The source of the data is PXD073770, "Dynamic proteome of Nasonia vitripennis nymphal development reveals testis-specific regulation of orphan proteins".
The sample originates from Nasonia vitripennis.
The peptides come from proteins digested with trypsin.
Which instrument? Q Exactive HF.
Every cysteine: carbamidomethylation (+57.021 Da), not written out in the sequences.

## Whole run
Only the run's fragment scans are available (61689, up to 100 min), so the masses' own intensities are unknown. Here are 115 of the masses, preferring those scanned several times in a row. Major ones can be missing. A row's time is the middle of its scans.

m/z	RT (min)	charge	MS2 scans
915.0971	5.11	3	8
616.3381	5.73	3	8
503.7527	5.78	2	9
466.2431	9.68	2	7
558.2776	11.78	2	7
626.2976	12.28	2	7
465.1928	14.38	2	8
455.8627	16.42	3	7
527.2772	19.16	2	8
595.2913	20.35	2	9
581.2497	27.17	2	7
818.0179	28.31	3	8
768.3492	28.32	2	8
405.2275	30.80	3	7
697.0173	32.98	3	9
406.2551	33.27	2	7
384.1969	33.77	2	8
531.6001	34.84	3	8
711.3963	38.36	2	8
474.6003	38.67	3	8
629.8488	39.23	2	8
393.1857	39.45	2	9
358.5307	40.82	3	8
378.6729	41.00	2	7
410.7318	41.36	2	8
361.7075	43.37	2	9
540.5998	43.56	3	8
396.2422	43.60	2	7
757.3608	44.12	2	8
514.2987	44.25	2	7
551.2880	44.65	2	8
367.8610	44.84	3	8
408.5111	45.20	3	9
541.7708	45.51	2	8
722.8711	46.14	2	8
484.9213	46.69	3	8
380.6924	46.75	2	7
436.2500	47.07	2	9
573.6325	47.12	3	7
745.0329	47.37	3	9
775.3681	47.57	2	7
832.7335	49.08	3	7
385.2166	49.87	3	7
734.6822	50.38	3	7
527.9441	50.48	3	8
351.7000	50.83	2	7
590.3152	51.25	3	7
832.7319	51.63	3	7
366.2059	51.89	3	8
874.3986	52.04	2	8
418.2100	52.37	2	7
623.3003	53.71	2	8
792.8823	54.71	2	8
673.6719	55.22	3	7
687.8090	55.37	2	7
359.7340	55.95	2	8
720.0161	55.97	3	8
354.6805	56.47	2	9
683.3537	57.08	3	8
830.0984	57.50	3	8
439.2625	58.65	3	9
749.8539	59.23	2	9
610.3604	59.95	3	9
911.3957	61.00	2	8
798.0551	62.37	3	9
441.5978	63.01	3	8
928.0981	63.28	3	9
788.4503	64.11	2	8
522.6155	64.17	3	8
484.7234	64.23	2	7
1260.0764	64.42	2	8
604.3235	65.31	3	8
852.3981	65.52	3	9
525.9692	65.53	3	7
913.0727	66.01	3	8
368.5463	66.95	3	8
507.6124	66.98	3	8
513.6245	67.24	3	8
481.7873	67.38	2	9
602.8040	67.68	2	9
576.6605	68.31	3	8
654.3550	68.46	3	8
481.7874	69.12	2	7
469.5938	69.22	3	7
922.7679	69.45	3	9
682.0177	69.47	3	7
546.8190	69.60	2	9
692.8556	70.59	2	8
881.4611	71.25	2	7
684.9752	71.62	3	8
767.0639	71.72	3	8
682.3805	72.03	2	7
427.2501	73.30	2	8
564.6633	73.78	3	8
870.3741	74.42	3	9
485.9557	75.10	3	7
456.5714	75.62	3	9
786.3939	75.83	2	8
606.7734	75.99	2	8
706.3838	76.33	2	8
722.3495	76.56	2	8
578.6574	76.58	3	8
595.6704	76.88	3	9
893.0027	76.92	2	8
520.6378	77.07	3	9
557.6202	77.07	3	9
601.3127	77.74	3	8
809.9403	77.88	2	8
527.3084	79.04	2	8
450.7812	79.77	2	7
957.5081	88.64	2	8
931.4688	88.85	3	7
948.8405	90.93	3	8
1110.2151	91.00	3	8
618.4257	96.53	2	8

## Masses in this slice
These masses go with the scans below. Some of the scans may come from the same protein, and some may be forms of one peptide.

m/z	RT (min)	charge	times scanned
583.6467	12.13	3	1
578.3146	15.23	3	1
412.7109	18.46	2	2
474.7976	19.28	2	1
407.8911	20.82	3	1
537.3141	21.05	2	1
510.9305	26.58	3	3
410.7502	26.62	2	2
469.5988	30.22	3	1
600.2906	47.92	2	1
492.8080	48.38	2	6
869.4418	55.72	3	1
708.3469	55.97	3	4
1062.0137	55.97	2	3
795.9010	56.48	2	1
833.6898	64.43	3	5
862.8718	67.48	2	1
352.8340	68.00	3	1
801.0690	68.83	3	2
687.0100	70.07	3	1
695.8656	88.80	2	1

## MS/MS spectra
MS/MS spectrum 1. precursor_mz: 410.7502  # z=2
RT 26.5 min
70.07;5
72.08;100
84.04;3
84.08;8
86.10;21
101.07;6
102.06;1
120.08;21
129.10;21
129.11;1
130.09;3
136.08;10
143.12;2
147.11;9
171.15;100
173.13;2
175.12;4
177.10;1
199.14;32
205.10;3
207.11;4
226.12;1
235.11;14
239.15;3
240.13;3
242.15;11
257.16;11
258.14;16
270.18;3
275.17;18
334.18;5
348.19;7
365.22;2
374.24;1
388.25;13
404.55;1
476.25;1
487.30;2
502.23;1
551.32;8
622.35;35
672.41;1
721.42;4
Sequence: VVAYIQK, confident, 99%
Fragment matches:
mz,ion
147.11,y1
275.17,y2
388.25,y3
551.32,y4
622.35,y5
721.42,y6
199.14,b2
270.18,b3
129.10,y1-H2O
130.09,y1-NH3
257.16,y2-H2O
258.14,y2-NH3
171.15,a2
207.11,AY-CO internal
235.11,AY internal
242.15,IQ internal
334.18,VAY internal
348.19,AYI internal
476.25,AYIQ internal
72.08,Imm-V
84.04,Imm-Q-NH3
84.08,Imm-K-NH3
86.10,Imm-L/I
101.07,Imm-Q
136.08,Imm-Y

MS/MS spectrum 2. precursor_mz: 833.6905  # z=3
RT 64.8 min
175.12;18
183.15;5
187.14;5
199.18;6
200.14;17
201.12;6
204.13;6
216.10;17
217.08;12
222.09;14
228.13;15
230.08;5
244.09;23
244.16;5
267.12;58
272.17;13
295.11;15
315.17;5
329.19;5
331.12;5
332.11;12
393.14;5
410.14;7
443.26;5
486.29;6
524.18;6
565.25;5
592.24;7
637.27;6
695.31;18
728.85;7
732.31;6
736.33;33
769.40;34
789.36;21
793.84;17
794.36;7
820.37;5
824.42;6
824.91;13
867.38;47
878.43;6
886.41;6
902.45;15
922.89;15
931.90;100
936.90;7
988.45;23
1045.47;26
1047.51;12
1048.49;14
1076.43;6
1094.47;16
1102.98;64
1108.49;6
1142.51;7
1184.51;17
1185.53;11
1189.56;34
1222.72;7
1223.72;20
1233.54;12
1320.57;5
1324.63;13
Sequence: MYDNIEFDVNEYRDTCGTTR, confident, 99%
Fragment matches:
mz,ion
175.12,y1
695.31,y6
565.25,y9(2+)
736.33,y12(2+)
793.84,y13(2+)
867.38,y14(2+)
931.90,y15(2+)
988.45,y16(2+)
1045.47,y17(2+)
1102.98,y18(2+)
1184.51,y19(2+)
295.11,b2
410.14,b3
524.18,b4
637.27,b5
922.89,y15-H2O(2+)
1094.47,y18-NH3(2+)
267.12,a2
200.14,NI-CO internal
216.10,NE-CO internal
217.08,DT internal
228.13,NI internal
230.08,DN internal
244.09,NE internal
393.14,YDN internal

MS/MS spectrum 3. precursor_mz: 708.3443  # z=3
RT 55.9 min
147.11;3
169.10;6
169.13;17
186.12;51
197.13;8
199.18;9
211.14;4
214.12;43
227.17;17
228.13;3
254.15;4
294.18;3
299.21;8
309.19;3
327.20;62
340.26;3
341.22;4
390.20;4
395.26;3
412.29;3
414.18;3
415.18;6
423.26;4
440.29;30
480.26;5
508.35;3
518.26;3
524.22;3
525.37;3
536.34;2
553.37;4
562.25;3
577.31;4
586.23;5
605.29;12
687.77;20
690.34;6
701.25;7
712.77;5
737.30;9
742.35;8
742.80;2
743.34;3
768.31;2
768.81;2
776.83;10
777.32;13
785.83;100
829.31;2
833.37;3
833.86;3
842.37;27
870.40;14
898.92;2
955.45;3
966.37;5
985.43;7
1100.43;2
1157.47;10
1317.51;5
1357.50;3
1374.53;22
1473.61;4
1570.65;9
Sequence: NVLLLPVGCGDDGAHSQNEK, confident, 99%
Fragment matches:
mz,ion
147.11,y1
390.20,y3
518.26,y4
605.29,y5
742.35,y6
870.40,y8
985.43,y9
1157.47,y11
1317.51,y12
1374.53,y13
687.77,y13(2+)
1473.61,y14
737.30,y14(2+)
1570.65,y15
785.83,y15(2+)
842.37,y16(2+)
898.92,y17(2+)
955.45,y18(2+)
214.12,b2
327.20,b3
440.29,b4
553.37,b5
1357.50,y13-NH3
776.83,y15-H2O(2+)
777.32,y15-NH3(2+)
833.37,y16-H2O(2+)
833.86,y16-NH3(2+)
309.19,b3-H2O
423.26,b4-NH3
536.34,b5-NH3
186.12,a2
299.21,a3
412.29,a4
525.37,a5
169.13,PV-CO internal
197.13,PV internal
199.18,LL-CO internal
211.14,LP internal
227.17,LL internal
254.15,PVG internal
340.26,LLL internal
414.18,PVGC internal
586.23,PVGCGD internal

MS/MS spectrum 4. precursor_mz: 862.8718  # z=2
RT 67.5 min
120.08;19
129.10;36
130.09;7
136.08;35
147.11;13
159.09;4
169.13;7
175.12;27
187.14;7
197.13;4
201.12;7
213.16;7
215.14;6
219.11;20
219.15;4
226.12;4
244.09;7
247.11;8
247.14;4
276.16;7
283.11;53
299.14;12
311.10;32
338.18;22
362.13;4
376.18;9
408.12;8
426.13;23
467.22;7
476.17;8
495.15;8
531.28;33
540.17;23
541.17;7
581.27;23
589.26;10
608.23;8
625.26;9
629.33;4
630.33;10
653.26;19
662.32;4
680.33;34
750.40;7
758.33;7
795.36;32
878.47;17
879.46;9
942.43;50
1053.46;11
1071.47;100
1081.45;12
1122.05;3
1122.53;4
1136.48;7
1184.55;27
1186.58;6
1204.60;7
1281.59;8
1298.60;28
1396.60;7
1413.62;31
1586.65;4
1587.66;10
Sequence: M[+15.9949]YDNIEFDVNEYR selected as M+1, confident, 99%
Fragment matches:
mz,ion
175.12,y1
338.18,y2
467.22,y3
581.27,y4
680.33,y5
795.36,y6
942.43,y7
1071.47,y8
1184.55,y9
1298.60,y10
1413.62,y11
311.10,b2
426.13,b3
540.17,b4
653.26,b5
1053.46,y8-H2O
1396.60,y11-NH3
247.11,b2-CH4SO
362.13,b3-CH4SO
408.12,b3-H2O
476.17,b4-CH4SO
589.26,b5-CH4SO
283.11,a2
625.26,a5
244.09,NE internal
120.08,Imm-F
136.08,Imm-Y

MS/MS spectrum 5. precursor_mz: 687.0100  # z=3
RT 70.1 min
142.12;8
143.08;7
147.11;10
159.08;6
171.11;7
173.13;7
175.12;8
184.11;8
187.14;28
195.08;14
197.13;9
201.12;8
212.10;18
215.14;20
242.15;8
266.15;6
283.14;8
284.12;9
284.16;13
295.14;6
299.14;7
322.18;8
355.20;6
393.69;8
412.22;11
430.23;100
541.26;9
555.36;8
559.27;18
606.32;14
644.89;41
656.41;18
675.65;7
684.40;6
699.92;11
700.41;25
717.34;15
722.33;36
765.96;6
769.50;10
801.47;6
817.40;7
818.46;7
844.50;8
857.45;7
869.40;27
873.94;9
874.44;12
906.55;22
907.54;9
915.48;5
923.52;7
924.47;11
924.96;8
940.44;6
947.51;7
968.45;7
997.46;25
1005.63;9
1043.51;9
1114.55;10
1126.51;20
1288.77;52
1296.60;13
Sequence: NPTLSLHGIEGAFYEPGEK, confident, 99%
Fragment matches:
mz,ion
147.11,y1
430.23,y4
559.27,y5
722.33,y6
869.40,y7
940.44,y8
997.46,y9
1126.51,y10
1296.60,y12
717.34,y13(2+)
817.40,y15(2+)
873.94,y16(2+)
924.47,y17(2+)
212.10,b2
412.22,y4-H2O
541.26,y5-H2O
195.08,b2-NH3
295.14,b3-H2O
184.11,a2
171.11,GI internal
173.13,LS-CO internal
201.12,LS internal
284.12,EPG internal
874.44,y16(2+) M+1
Likely co-fragmented peptide: LTSASALQPSVVHITGPLIR, 3+, precursor 687.40. Ions: y1 175.12, b2 215.14, y5 555.36, y6 656.41, y7 769.50, y8 906.55, y12 1288.77

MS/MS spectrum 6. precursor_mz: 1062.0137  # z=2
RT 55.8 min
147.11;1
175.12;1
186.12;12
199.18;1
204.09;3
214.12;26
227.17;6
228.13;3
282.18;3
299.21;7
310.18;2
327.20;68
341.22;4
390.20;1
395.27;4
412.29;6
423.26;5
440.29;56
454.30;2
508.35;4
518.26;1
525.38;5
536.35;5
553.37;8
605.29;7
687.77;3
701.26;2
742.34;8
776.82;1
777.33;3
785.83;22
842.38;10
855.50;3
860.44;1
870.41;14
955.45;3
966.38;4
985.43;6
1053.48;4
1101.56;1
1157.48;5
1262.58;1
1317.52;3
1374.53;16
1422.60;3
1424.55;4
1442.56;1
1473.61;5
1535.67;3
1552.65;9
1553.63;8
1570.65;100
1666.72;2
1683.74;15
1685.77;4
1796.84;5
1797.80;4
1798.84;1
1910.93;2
Same neutral mass as scan 3, in a different charge state and at about the same time. Recurring here: scan 3's y12, y13, y13(2+), y14, y15, y15(2+), y16(2+) and y18(2+).
Sequence: NVLLLPVGCGDDGAHSQNEK, confident, 99%
Fragment matches:
mz,ion
147.11,y1
390.20,y3
518.26,y4
605.29,y5
742.34,y6
870.41,y8
985.43,y9
1157.48,y11
1317.52,y12
1374.53,y13
687.77,y13(2+)
1473.61,y14
1570.65,y15
785.83,y15(2+)
1683.74,y16
842.38,y16(2+)
1796.84,y17
955.45,y18(2+)
214.12,b2
327.20,b3
440.29,b4
553.37,b5
1552.65,y15-H2O
1553.63,y15-NH3
776.82,y15-H2O(2+)
777.33,y15-NH3(2+)
1666.72,y16-NH3
310.18,b3-NH3
423.26,b4-NH3
536.35,b5-NH3
186.12,a2
299.21,a3
412.29,a4
525.38,a5
199.18,LL-CO internal
227.17,LL internal

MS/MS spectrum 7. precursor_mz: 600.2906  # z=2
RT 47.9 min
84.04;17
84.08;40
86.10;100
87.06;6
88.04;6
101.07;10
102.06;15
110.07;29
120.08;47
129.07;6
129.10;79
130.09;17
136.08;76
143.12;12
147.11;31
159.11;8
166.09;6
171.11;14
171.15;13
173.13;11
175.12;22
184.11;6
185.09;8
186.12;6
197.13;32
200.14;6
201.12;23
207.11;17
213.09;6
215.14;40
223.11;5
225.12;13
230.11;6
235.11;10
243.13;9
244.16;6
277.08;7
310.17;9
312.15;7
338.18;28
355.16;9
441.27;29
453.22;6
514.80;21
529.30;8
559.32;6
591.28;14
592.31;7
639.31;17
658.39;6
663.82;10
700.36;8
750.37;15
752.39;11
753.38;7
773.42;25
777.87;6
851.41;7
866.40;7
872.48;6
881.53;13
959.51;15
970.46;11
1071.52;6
Sequence: QTSMLSVDYR, confident, 99%
Fragment matches:
mz,ion
175.12,y1
338.18,y2
639.31,y5
752.39,y6
970.46,y8
1071.52,y9
230.11,b2
866.40,y7-NH3
213.09,b2-NH3
101.07,a1
591.28,p-H2O(2+)
84.04,Imm-Q-NH3
86.10,Imm-L/I
88.04,Imm-D
136.08,Imm-Y

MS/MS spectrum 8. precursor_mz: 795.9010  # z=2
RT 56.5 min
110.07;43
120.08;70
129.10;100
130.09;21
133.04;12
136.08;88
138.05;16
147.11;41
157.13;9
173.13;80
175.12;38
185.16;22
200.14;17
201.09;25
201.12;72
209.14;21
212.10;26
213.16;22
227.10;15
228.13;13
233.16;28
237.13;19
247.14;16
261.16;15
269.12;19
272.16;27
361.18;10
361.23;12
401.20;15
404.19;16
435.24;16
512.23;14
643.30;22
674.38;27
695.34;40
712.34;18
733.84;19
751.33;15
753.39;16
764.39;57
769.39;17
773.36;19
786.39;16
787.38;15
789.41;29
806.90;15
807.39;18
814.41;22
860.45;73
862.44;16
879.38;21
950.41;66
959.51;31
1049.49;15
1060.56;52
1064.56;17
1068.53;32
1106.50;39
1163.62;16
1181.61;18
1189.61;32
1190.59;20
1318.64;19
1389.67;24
Sequence: SIAEETVADLEKER selected as M+1, confident, 99%
Fragment matches:
mz,ion
175.12,y1
674.38,y5
789.41,y6
860.45,y7
959.51,y8
1060.56,y9
1189.61,y10
1318.64,y11
1389.67,y12
695.34,y12(2+)
201.12,b2
272.16,b3
401.20,b4
512.23,b5-H2O
712.34,b7-H2O
173.13,a2
786.39,p-H2O(2+)

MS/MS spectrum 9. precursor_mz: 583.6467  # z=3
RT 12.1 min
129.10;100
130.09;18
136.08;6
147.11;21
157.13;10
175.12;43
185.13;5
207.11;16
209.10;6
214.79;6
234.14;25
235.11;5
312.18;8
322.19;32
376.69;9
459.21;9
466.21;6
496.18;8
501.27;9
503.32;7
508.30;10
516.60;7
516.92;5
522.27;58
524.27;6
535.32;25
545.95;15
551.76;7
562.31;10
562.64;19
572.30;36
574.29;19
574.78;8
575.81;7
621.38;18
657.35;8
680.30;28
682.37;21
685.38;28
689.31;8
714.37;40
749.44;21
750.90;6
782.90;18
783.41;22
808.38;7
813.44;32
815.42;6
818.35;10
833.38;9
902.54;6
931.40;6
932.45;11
Sequence: LAHNEDKKQLLM[+15.9949]HR, confident, 99%
Fragment matches:
mz,ion
175.12,y1
312.18,y2
459.21,y3
572.30,y4
685.38,y5
813.44,y6
535.32,y8(2+)
657.35,y10(2+)
714.37,y11(2+)
782.90,y12(2+)
522.27,y12(3+)
545.95,y13(3+)
185.13,b2
322.19,b3
680.30,b6
508.30,y4-CH4SO
621.38,y5-CH4SO
749.44,y6-CH4SO
503.32,y8-CH4SO(2+)
682.37,y11-CH4SO(2+)
750.90,y12-CH4SO(2+)
524.27,b9-NH3(2+)
157.13,a2
562.31,p-CH4SO(3+)
496.18,HNED internal
562.64,p-CH4SO(3+) M+1

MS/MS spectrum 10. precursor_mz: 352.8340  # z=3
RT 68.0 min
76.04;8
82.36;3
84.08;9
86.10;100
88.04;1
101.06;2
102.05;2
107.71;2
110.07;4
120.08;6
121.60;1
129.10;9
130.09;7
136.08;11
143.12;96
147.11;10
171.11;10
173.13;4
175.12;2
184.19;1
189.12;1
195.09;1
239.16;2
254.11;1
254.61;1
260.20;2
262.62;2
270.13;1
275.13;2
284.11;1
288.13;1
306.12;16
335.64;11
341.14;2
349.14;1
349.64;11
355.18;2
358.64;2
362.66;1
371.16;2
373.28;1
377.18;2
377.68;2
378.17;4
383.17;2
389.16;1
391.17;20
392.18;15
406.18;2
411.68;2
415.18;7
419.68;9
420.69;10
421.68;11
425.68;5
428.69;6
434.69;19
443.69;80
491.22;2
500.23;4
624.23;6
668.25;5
Sequence: GIIGDHCER, leaning, 80%; or anything else, doubtful, 20%
Fragment matches:
mz,ion
175.12,y1
358.64,y5(2+)
443.69,y7(2+)
500.23,y8(2+)
171.11,b2
377.18,b7(2+)
349.64,y5-H2O(2+)
434.69,y7-H2O(2+)
491.22,y8-H2O(2+)
143.12,a2
86.10,Imm-L/I
88.04,Imm-D
102.05,Imm-E
110.07,Imm-H

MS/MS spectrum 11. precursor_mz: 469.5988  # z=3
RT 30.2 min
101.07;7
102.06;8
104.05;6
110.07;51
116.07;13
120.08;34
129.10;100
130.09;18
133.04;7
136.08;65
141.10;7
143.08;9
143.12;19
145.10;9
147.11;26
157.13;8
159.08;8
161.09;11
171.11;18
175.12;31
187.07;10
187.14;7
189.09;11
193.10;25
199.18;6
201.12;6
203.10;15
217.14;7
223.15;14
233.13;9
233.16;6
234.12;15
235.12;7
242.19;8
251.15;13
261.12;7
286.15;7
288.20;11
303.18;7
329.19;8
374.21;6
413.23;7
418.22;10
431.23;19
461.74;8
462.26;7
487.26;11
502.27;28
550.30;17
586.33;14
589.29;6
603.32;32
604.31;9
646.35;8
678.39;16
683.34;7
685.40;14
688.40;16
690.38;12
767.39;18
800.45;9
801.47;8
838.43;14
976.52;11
Sequence: STLKPYLTAQQR selected as M+1, confident, 99%
Fragment matches:
mz,ion
175.12,y1
303.18,y2
431.23,y3
502.27,y4
603.32,y5
976.52,y8
189.09,b2
690.38,b6
413.23,y3-H2O
161.09,a2
374.21,PYL internal
101.07,Imm-Q
136.08,Imm-Y

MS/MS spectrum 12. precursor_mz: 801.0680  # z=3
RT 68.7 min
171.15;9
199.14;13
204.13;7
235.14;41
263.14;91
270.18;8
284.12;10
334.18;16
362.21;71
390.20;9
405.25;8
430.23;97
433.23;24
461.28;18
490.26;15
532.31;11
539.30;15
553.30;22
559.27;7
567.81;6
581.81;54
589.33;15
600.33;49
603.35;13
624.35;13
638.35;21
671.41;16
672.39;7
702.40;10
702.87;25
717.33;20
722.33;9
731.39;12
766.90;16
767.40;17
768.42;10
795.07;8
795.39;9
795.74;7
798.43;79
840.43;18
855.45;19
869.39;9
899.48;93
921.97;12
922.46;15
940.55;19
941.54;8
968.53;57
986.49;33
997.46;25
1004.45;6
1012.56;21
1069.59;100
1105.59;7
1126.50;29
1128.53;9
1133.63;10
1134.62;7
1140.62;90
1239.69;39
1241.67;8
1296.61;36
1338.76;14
Compared with scan 5, the neutral mass is about 342.17 Da heavier. The peaks in common include that scan's y4, y5, y6, y7, y9, y10, y12 and y13(2+).
Sequence: WRNPTLSLHGIEGAFYEPGEK, confident, 99%
Fragment matches:
mz,ion
430.23,y4
559.27,y5
722.33,y6
869.39,y7
997.46,y9
1126.50,y10
1296.61,y12
717.33,y13(2+)
768.42,b6
855.45,b7
968.53,b8
1105.59,b9
553.30,b9(2+)
581.81,b10(2+)
638.35,b11(2+)
702.87,b12(2+)
731.39,b13(2+)
766.90,b14(2+)
840.43,b15(2+)
921.97,b16(2+)
986.49,b17(2+)
795.07,p-H2O(3+)
795.39,p-NH3(3+)
284.12,EPG internal
767.40,b14(2+) M+1
922.46,b16(2+) M+1
Likely co-fragmented peptide: YVVVAGITPTPLGEGK, 2+, precursor 800.95. Ions: y2 204.13, b2 263.14, b3 362.21, y4 390.20, b4 461.28, b5 532.31, b6 589.33, y6 600.33, y8 798.43, y9 899.48, y10 1012.56, y11 1069.59, y12 1140.62, y13 1239.69, y14 1338.76

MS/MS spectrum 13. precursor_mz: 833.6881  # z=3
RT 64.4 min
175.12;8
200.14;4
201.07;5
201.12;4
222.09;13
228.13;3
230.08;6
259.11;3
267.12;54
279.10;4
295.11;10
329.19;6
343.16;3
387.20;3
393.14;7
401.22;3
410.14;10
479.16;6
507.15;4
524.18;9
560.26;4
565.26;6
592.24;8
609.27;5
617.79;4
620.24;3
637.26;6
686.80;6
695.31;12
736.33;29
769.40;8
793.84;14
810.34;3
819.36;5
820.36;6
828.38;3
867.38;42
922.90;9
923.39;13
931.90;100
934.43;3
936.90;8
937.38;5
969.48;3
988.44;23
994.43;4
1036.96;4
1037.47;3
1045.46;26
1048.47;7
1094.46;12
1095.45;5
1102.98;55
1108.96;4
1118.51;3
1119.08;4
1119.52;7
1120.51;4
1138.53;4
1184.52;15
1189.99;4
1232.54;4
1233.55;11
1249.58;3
The same precursor as scan 2 and at about the same time. The peaks in common include that scan's y12(2+), y13(2+), y14(2+), y15(2+), y16(2+), y17(2+), y18(2+) and y19(2+).
Sequence: MYDNIEFDVNEYRDTCGTTR, confident, 99%
Fragment matches:
mz,ion
175.12,y1
695.31,y6
810.34,y7
565.26,y9(2+)
686.80,y11(2+)
736.33,y12(2+)
793.84,y13(2+)
867.38,y14(2+)
931.90,y15(2+)
988.44,y16(2+)
1045.46,y17(2+)
1102.98,y18(2+)
1184.52,y19(2+)
295.11,b2
410.14,b3
524.18,b4
637.26,b5
922.90,y15-H2O(2+)
1036.96,y17-NH3(2+)
1094.46,y18-NH3(2+)
507.15,b4-NH3
620.24,b5-NH3
267.12,a2
609.27,a5
200.14,NI-CO internal
228.13,NI internal
230.08,DN internal
279.10,YD internal
343.16,DNI internal
393.14,YDN internal
923.39,y15-H2O(2+) M+1

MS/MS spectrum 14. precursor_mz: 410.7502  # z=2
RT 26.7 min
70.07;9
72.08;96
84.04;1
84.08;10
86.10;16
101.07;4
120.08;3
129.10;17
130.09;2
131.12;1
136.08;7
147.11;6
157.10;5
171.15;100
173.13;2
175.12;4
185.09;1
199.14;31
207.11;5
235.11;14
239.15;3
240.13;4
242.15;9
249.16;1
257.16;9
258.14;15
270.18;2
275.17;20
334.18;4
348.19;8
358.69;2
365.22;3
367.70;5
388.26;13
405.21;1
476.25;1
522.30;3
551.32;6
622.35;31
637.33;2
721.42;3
The same precursor as scan 1 and at about the same time. Recurring here: scan 1's b2, b3, y1, y2, y3, y4, y5 and y6.
Sequence: VVAYIQK, confident, 99%
Fragment matches:
mz,ion
147.11,y1
275.17,y2
388.26,y3
551.32,y4
622.35,y5
721.42,y6
199.14,b2
270.18,b3
129.10,y1-H2O
130.09,y1-NH3
257.16,y2-H2O
258.14,y2-NH3
171.15,a2
207.11,AY-CO internal
235.11,AY internal
242.15,IQ internal
334.18,VAY internal
348.19,AYI internal
405.21,YIQ internal
476.25,AYIQ internal
72.08,Imm-V
84.04,Imm-Q-NH3
84.08,Imm-K-NH3
86.10,Imm-L/I
101.07,Imm-Q
136.08,Imm-Y

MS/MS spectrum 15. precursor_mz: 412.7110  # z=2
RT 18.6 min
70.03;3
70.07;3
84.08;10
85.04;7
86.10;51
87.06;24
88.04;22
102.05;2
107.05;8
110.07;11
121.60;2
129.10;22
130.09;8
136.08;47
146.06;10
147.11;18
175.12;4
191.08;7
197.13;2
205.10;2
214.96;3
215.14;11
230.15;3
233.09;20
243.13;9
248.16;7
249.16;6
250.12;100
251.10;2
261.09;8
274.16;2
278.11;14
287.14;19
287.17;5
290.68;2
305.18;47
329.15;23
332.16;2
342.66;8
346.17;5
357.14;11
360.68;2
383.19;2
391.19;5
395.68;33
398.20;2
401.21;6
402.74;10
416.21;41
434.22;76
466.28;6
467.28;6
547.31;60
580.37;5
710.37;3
Sequence: NYIEGTK, confident, 99%
Fragment matches:
mz,ion
147.11,y1
248.16,y2
305.18,y3
434.22,y4
547.31,y5
274.16,y5(2+)
710.37,y6
278.11,b2
391.19,b3
129.10,y1-H2O
130.09,y1-NH3
230.15,y2-H2O
287.17,y3-H2O
416.21,y4-H2O
261.09,b2-NH3
87.06,a1
250.12,a2
215.14,IE-CO internal
243.13,IE internal
84.08,Imm-K-NH3
86.10,Imm-L/I
102.05,Imm-E
136.08,Imm-Y

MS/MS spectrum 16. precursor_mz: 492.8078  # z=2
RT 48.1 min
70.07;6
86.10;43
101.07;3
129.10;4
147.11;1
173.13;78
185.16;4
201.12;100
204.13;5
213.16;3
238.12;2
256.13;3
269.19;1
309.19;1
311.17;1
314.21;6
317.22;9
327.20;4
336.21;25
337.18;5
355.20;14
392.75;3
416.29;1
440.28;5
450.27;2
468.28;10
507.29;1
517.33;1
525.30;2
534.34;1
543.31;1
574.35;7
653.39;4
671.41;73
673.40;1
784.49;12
Sequence: TVIPGTVIGK, confident, 99%
Fragment matches:
mz,ion
147.11,y1
204.13,y2
317.22,y3
416.29,y4
517.33,y5
574.35,y6
671.41,y7
336.21,y7(2+)
784.49,y8
392.75,y8(2+)
201.12,b2
314.21,b3
468.28,b5
129.10,y1-H2O
653.39,y7-H2O
327.20,y7-H2O(2+)
450.27,b5-H2O
173.13,a2
440.28,a5
185.16,VI-CO internal
213.16,VI internal
238.12,PGT-H2O internal
256.13,PGT internal
355.20,PGTV internal
525.30,PGTVIG internal
70.07,Imm-P
86.10,Imm-L/I

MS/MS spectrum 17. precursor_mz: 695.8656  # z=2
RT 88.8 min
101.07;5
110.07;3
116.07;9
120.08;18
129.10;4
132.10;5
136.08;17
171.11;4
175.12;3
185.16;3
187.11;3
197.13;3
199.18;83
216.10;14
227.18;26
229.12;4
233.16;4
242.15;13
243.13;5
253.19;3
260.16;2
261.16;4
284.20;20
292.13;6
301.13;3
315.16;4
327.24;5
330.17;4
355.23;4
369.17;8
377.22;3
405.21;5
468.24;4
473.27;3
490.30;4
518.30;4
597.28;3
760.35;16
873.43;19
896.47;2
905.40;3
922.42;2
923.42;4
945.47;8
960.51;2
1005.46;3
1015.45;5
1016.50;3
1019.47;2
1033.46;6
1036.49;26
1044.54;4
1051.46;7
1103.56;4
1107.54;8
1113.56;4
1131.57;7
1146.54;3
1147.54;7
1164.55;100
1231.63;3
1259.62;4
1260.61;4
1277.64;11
Sequence: LLGAYLYEVSQI plus a sodium ion in place of a proton (+21.982 Da), site not determined, fairly confident, 90%
Fragment matches:
mz,ion
132.10,y1
260.16,y2
597.28,y5
760.35,y6
873.43,y7
1036.49,y8
1107.54,y9
1164.55,y10
1277.64,y11
227.18,b2
284.20,b3
355.23,b4
518.30,b5
945.47,b8
1044.54,b9
1131.57,b10
1259.62,b11
242.15,y2-H2O
243.13,y2-NH3
330.17,y3-NH3
1019.47,y8-NH3
1146.54,y10-H2O
1147.54,y10-NH3
1260.61,y11-NH3
1113.56,b10-H2O
199.18,a2
327.24,a4
490.30,a5
1231.63,a11
171.11,LG internal
187.11,VS internal
216.10,SQ internal
292.13,GAY internal
315.16,VSQ internal
405.21,LGAY internal
101.07,Imm-Q
136.08,Imm-Y

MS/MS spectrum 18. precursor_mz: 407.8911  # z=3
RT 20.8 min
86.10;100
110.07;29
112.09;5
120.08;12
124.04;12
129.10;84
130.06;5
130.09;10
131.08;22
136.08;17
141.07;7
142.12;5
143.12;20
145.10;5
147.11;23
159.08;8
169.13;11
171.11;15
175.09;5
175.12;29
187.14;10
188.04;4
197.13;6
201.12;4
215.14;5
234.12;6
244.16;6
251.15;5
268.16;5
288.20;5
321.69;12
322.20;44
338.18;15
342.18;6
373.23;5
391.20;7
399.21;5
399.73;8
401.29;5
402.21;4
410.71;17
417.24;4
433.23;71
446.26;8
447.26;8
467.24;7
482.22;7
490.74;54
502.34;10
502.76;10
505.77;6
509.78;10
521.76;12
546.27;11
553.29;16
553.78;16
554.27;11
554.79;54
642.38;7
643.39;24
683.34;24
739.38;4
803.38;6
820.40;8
Sequence: LTALHHELER selected as M+3, fairly confident, 90%
Fragment matches:
mz,ion
175.12,y1
417.24,y3
683.34,y5
342.18,y5(2+)
820.40,y6
410.71,y6(2+)
467.24,y7(2+)
502.76,y8(2+)
553.29,y9(2+)
215.14,b2
803.38,y6-NH3
197.13,b2-H2O
268.16,b3-H2O
187.14,a2
86.10,Imm-L/I
110.07,Imm-H
112.09,Imm-R-NH3

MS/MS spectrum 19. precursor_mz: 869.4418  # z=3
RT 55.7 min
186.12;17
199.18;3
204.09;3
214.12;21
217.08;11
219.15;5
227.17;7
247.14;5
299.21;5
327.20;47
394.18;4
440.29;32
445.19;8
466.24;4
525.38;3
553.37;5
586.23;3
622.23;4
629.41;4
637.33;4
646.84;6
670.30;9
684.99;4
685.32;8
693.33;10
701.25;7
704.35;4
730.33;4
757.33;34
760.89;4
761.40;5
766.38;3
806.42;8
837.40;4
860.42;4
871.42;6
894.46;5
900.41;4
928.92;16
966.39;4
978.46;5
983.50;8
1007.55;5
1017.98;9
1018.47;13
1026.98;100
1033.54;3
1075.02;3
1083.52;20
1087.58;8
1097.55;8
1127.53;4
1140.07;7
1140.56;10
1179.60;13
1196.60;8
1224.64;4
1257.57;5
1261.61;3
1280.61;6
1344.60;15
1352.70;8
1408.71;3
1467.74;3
Sequence: NVLLLPVGCGDDGAHSQNEKLNVR selected as M+1, confident, 99%
Fragment matches:
mz,ion
629.41,y5
1087.58,y9
1224.64,y10
1352.70,y12
1467.74,y13
900.41,y16(2+)
928.92,y17(2+)
978.46,y18(2+)
1026.98,y19(2+)
1083.52,y20(2+)
1140.07,y21(2+)
1196.60,y22(2+)
214.12,b2
327.20,b3
440.29,b4
553.37,b5
1017.98,y19-H2O(2+)
1018.47,y19-NH3(2+)
1075.02,y20-NH3(2+)
186.12,a2
299.21,a3
525.38,a5
199.18,LL-CO internal
227.17,LL internal
586.23,PVGCGD internal

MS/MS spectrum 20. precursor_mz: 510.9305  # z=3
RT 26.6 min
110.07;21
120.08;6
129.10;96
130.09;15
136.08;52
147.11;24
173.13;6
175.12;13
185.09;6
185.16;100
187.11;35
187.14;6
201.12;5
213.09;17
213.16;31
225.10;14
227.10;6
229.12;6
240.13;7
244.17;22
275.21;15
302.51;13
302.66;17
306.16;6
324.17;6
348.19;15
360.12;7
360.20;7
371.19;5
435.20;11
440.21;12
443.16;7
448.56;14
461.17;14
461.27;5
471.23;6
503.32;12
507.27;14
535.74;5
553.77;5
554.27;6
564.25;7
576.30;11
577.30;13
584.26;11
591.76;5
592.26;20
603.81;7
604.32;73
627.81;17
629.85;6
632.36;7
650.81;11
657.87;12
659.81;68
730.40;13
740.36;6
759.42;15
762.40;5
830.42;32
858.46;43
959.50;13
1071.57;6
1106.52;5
Sequence: IVPDM[+15.9949]TPEEVEKK, confident, 99%
Fragment matches:
mz,ion
147.11,y1
275.21,y2
503.32,y4
632.36,y5
858.46,y7
959.50,y8
553.77,y9(2+)
659.81,y11(2+)
440.21,y11(3+)
213.16,b2
129.10,y1-H2O
130.09,y1-NH3
627.81,y11-CH4SO(2+)
650.81,y11-H2O(2+)
554.27,b5-H2O
185.16,a2
360.12,PDM[+15.9949] internal
461.17,PDM[+15.9949]T internal

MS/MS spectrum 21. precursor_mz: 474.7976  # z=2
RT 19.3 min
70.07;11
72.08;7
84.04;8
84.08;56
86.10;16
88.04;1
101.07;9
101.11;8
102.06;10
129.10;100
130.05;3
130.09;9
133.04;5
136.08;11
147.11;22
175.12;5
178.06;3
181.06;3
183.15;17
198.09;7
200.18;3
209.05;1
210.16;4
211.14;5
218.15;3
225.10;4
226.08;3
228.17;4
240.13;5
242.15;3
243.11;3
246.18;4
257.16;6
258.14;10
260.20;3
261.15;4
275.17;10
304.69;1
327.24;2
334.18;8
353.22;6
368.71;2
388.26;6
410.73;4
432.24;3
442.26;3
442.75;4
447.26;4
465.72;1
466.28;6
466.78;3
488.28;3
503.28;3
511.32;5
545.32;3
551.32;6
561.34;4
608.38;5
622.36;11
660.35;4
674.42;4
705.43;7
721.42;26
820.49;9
Relative to scan 1, the neutral mass is about 128.09 Da heavier. The peaks in common include that scan's y1, y2, y3, y4, y5 and y6. Moved by the same mass: that scan's b2 to 327.24 (b3 here).
Sequence: KVVAYIQK, confident, 99%
Fragment matches:
mz,ion
147.11,y1
275.17,y2
388.26,y3
551.32,y4
622.36,y5
721.42,y6
820.49,y7
228.17,b2
327.24,b3
561.34,b5
674.42,b6
129.10,y1-H2O
130.09,y1-NH3
257.16,y2-H2O
258.14,y2-NH3
210.16,b2-H2O
211.14,b2-NH3
101.11,a1
200.18,a2
466.28,p-NH3(2+)
334.18,VAY internal
447.26,VAYI internal
72.08,Imm-V
84.04,Imm-Q-NH3
84.08,Imm-K-NH3
86.10,Imm-L/I
101.07,Imm-Q
136.08,Imm-Y

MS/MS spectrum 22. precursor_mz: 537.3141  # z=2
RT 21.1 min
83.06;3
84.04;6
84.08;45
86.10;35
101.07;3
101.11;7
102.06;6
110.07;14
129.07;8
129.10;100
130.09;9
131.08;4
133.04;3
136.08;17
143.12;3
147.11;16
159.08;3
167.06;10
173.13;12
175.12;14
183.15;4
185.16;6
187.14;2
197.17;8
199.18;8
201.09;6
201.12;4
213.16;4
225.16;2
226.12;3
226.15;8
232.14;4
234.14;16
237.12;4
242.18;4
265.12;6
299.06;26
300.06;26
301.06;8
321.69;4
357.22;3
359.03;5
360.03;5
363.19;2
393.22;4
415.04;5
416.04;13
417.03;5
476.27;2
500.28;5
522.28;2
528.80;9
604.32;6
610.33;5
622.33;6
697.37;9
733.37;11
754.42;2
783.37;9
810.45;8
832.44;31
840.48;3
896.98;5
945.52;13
Sequence: KIVEQLESK, confident, 99%
Fragment matches:
mz,ion
147.11,y1
234.14,y2
363.19,y3
476.27,y4
604.32,y5
733.37,y6
832.44,y7
945.52,y8
242.18,b2
840.48,b7
129.10,y1-H2O
130.09,y1-NH3
225.16,b2-NH3
101.11,a1
528.80,p-NH3(2+)
84.04,Imm-E-H2O
84.08,Imm-K-NH3
86.10,Imm-L/I
101.07,Imm-Q
102.06,Imm-E

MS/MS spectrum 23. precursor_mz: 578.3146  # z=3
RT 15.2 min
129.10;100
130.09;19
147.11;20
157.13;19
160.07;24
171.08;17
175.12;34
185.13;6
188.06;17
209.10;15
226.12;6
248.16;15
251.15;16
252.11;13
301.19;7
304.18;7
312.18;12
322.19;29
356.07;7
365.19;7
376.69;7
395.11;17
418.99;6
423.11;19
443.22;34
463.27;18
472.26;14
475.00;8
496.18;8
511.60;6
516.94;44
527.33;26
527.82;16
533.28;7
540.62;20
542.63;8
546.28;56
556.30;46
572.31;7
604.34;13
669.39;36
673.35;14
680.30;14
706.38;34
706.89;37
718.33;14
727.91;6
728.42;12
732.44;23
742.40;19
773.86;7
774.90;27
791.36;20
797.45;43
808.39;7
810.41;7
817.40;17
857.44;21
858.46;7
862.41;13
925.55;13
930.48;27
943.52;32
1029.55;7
Against scan 9, the neutral mass is about 16.00 Da lighter. Recurring here: that scan's b2, b3, b6, y1 and y2. Shifted by that mass, divided by the ion's charge: scan 9's y3 to 443.22, y4 to 556.30, y5 to 669.39, y6 to 797.45, y8(2+) to 527.33.
Sequence: LAHNEDKKQLLMHR, confident, 99%
Fragment matches:
mz,ion
175.12,y1
312.18,y2
443.22,y3
556.30,y4
669.39,y5
797.45,y6
925.55,y7
463.27,y7(2+)
527.33,y8(2+)
706.38,y11(2+)
774.90,y12(2+)
516.94,y12(3+)
810.41,y13(2+)
540.62,y13(3+)
185.13,b2
322.19,b3
680.30,b6
808.39,b7
304.18,b3-H2O
791.36,b7-NH3
157.13,a2
572.31,p-H2O(3+)
496.18,HNED internal
706.89,y11(2+) M+1

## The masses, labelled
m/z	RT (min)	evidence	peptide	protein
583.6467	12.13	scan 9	LAHNEDKKQLLM[+15.9949]HR	Peptidase M20 dimerisation domain-containing protein (A0A7M7HCK2)
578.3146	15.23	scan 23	LAHNEDKKQLLMHR	Peptidase M20 dimerisation domain-containing protein (A0A7M7HCK2)
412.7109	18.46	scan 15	NYIEGTK	Peptidase M20 dimerisation domain-containing protein (A0A7M7HCK2)
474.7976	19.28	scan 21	KVVAYIQK	Peptidase M20 dimerisation domain-containing protein (A0A7M7HCK2)
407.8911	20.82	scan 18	LTALHHELER selected as M+3	Rho-associated protein kinase let-502 (A0A7M7QL86)
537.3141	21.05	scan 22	KIVEQLESK	Rho-associated protein kinase let-502 (A0A7M7QL86)
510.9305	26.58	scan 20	IVPDM[+15.9949]TPEEVEKK	Peptidase M20 dimerisation domain-containing protein (A0A7M7HCK2)
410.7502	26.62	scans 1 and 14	VVAYIQK	Peptidase M20 dimerisation domain-containing protein (A0A7M7HCK2)
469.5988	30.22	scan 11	STLKPYLTAQQR selected as M+1	Rho-associated protein kinase let-502 (A0A7M7QL86)
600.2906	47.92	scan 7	QTSMLSVDYR	Rho-associated protein kinase let-502 (A0A7M7QL86)
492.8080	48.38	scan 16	TVIPGTVIGK	Peptidase M20 dimerisation domain-containing protein (A0A7M7HCK2)
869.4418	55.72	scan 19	NVLLLPVGCGDDGAHSQNEKLNVR selected as M+1	Peptidase M20 dimerisation domain-containing protein (A0A7M7HCK2)
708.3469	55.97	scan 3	NVLLLPVGCGDDGAHSQNEK	Peptidase M20 dimerisation domain-containing protein (A0A7M7HCK2)
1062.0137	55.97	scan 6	NVLLLPVGCGDDGAHSQNEK	Peptidase M20 dimerisation domain-containing protein (A0A7M7HCK2)
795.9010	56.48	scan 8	SIAEETVADLEKER selected as M+1	Rho-associated protein kinase let-502 (A0A7M7QL86)
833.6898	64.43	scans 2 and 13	MYDNIEFDVNEYRDTCGTTR	Peptidase M20 dimerisation domain-containing protein (A0A7M7HCK2)
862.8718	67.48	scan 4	M[+15.9949]YDNIEFDVNEYR selected as M+1	Peptidase M20 dimerisation domain-containing protein (A0A7M7HCK2)
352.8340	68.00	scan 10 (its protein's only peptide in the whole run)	GIIGDHCER (uncertain)	Attractin-like protein 1 (A0A7M7IXM1), if the peptide is right (rests on one peptide)
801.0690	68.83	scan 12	WRNPTLSLHGIEGAFYEPGEK	Peptidase M20 dimerisation domain-containing protein (A0A7M7HCK2)
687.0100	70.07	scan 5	NPTLSLHGIEGAFYEPGEK	Peptidase M20 dimerisation domain-containing protein (A0A7M7HCK2)
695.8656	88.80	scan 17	LLGAYLYEVSQI and a sodium ion in place of a proton (+21.982 Da), position not fixed by the fragments	Peptidase M20 dimerisation domain-containing protein (A0A7M7HCK2)

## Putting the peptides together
- Scans 1, 2, 3, 4, 5, 6, 9, 12, 13, 14, 15, 16, 17, 19, 20, 21 and 23: 13 peptides of Peptidase M20 dimerisation domain-containing protein (A0A7M7HCK2). These scans cover residues 279-343, 348-367 and 435-477 of its 477 residues.
- Scans 7, 8, 11, 18 and 22: 5 peptides of Rho-associated protein kinase let-502 (A0A7M7QL86). These scans cover residues 447-455, 631-640, 741-750, 904-917 and 1357-1368 of its 1380 residues.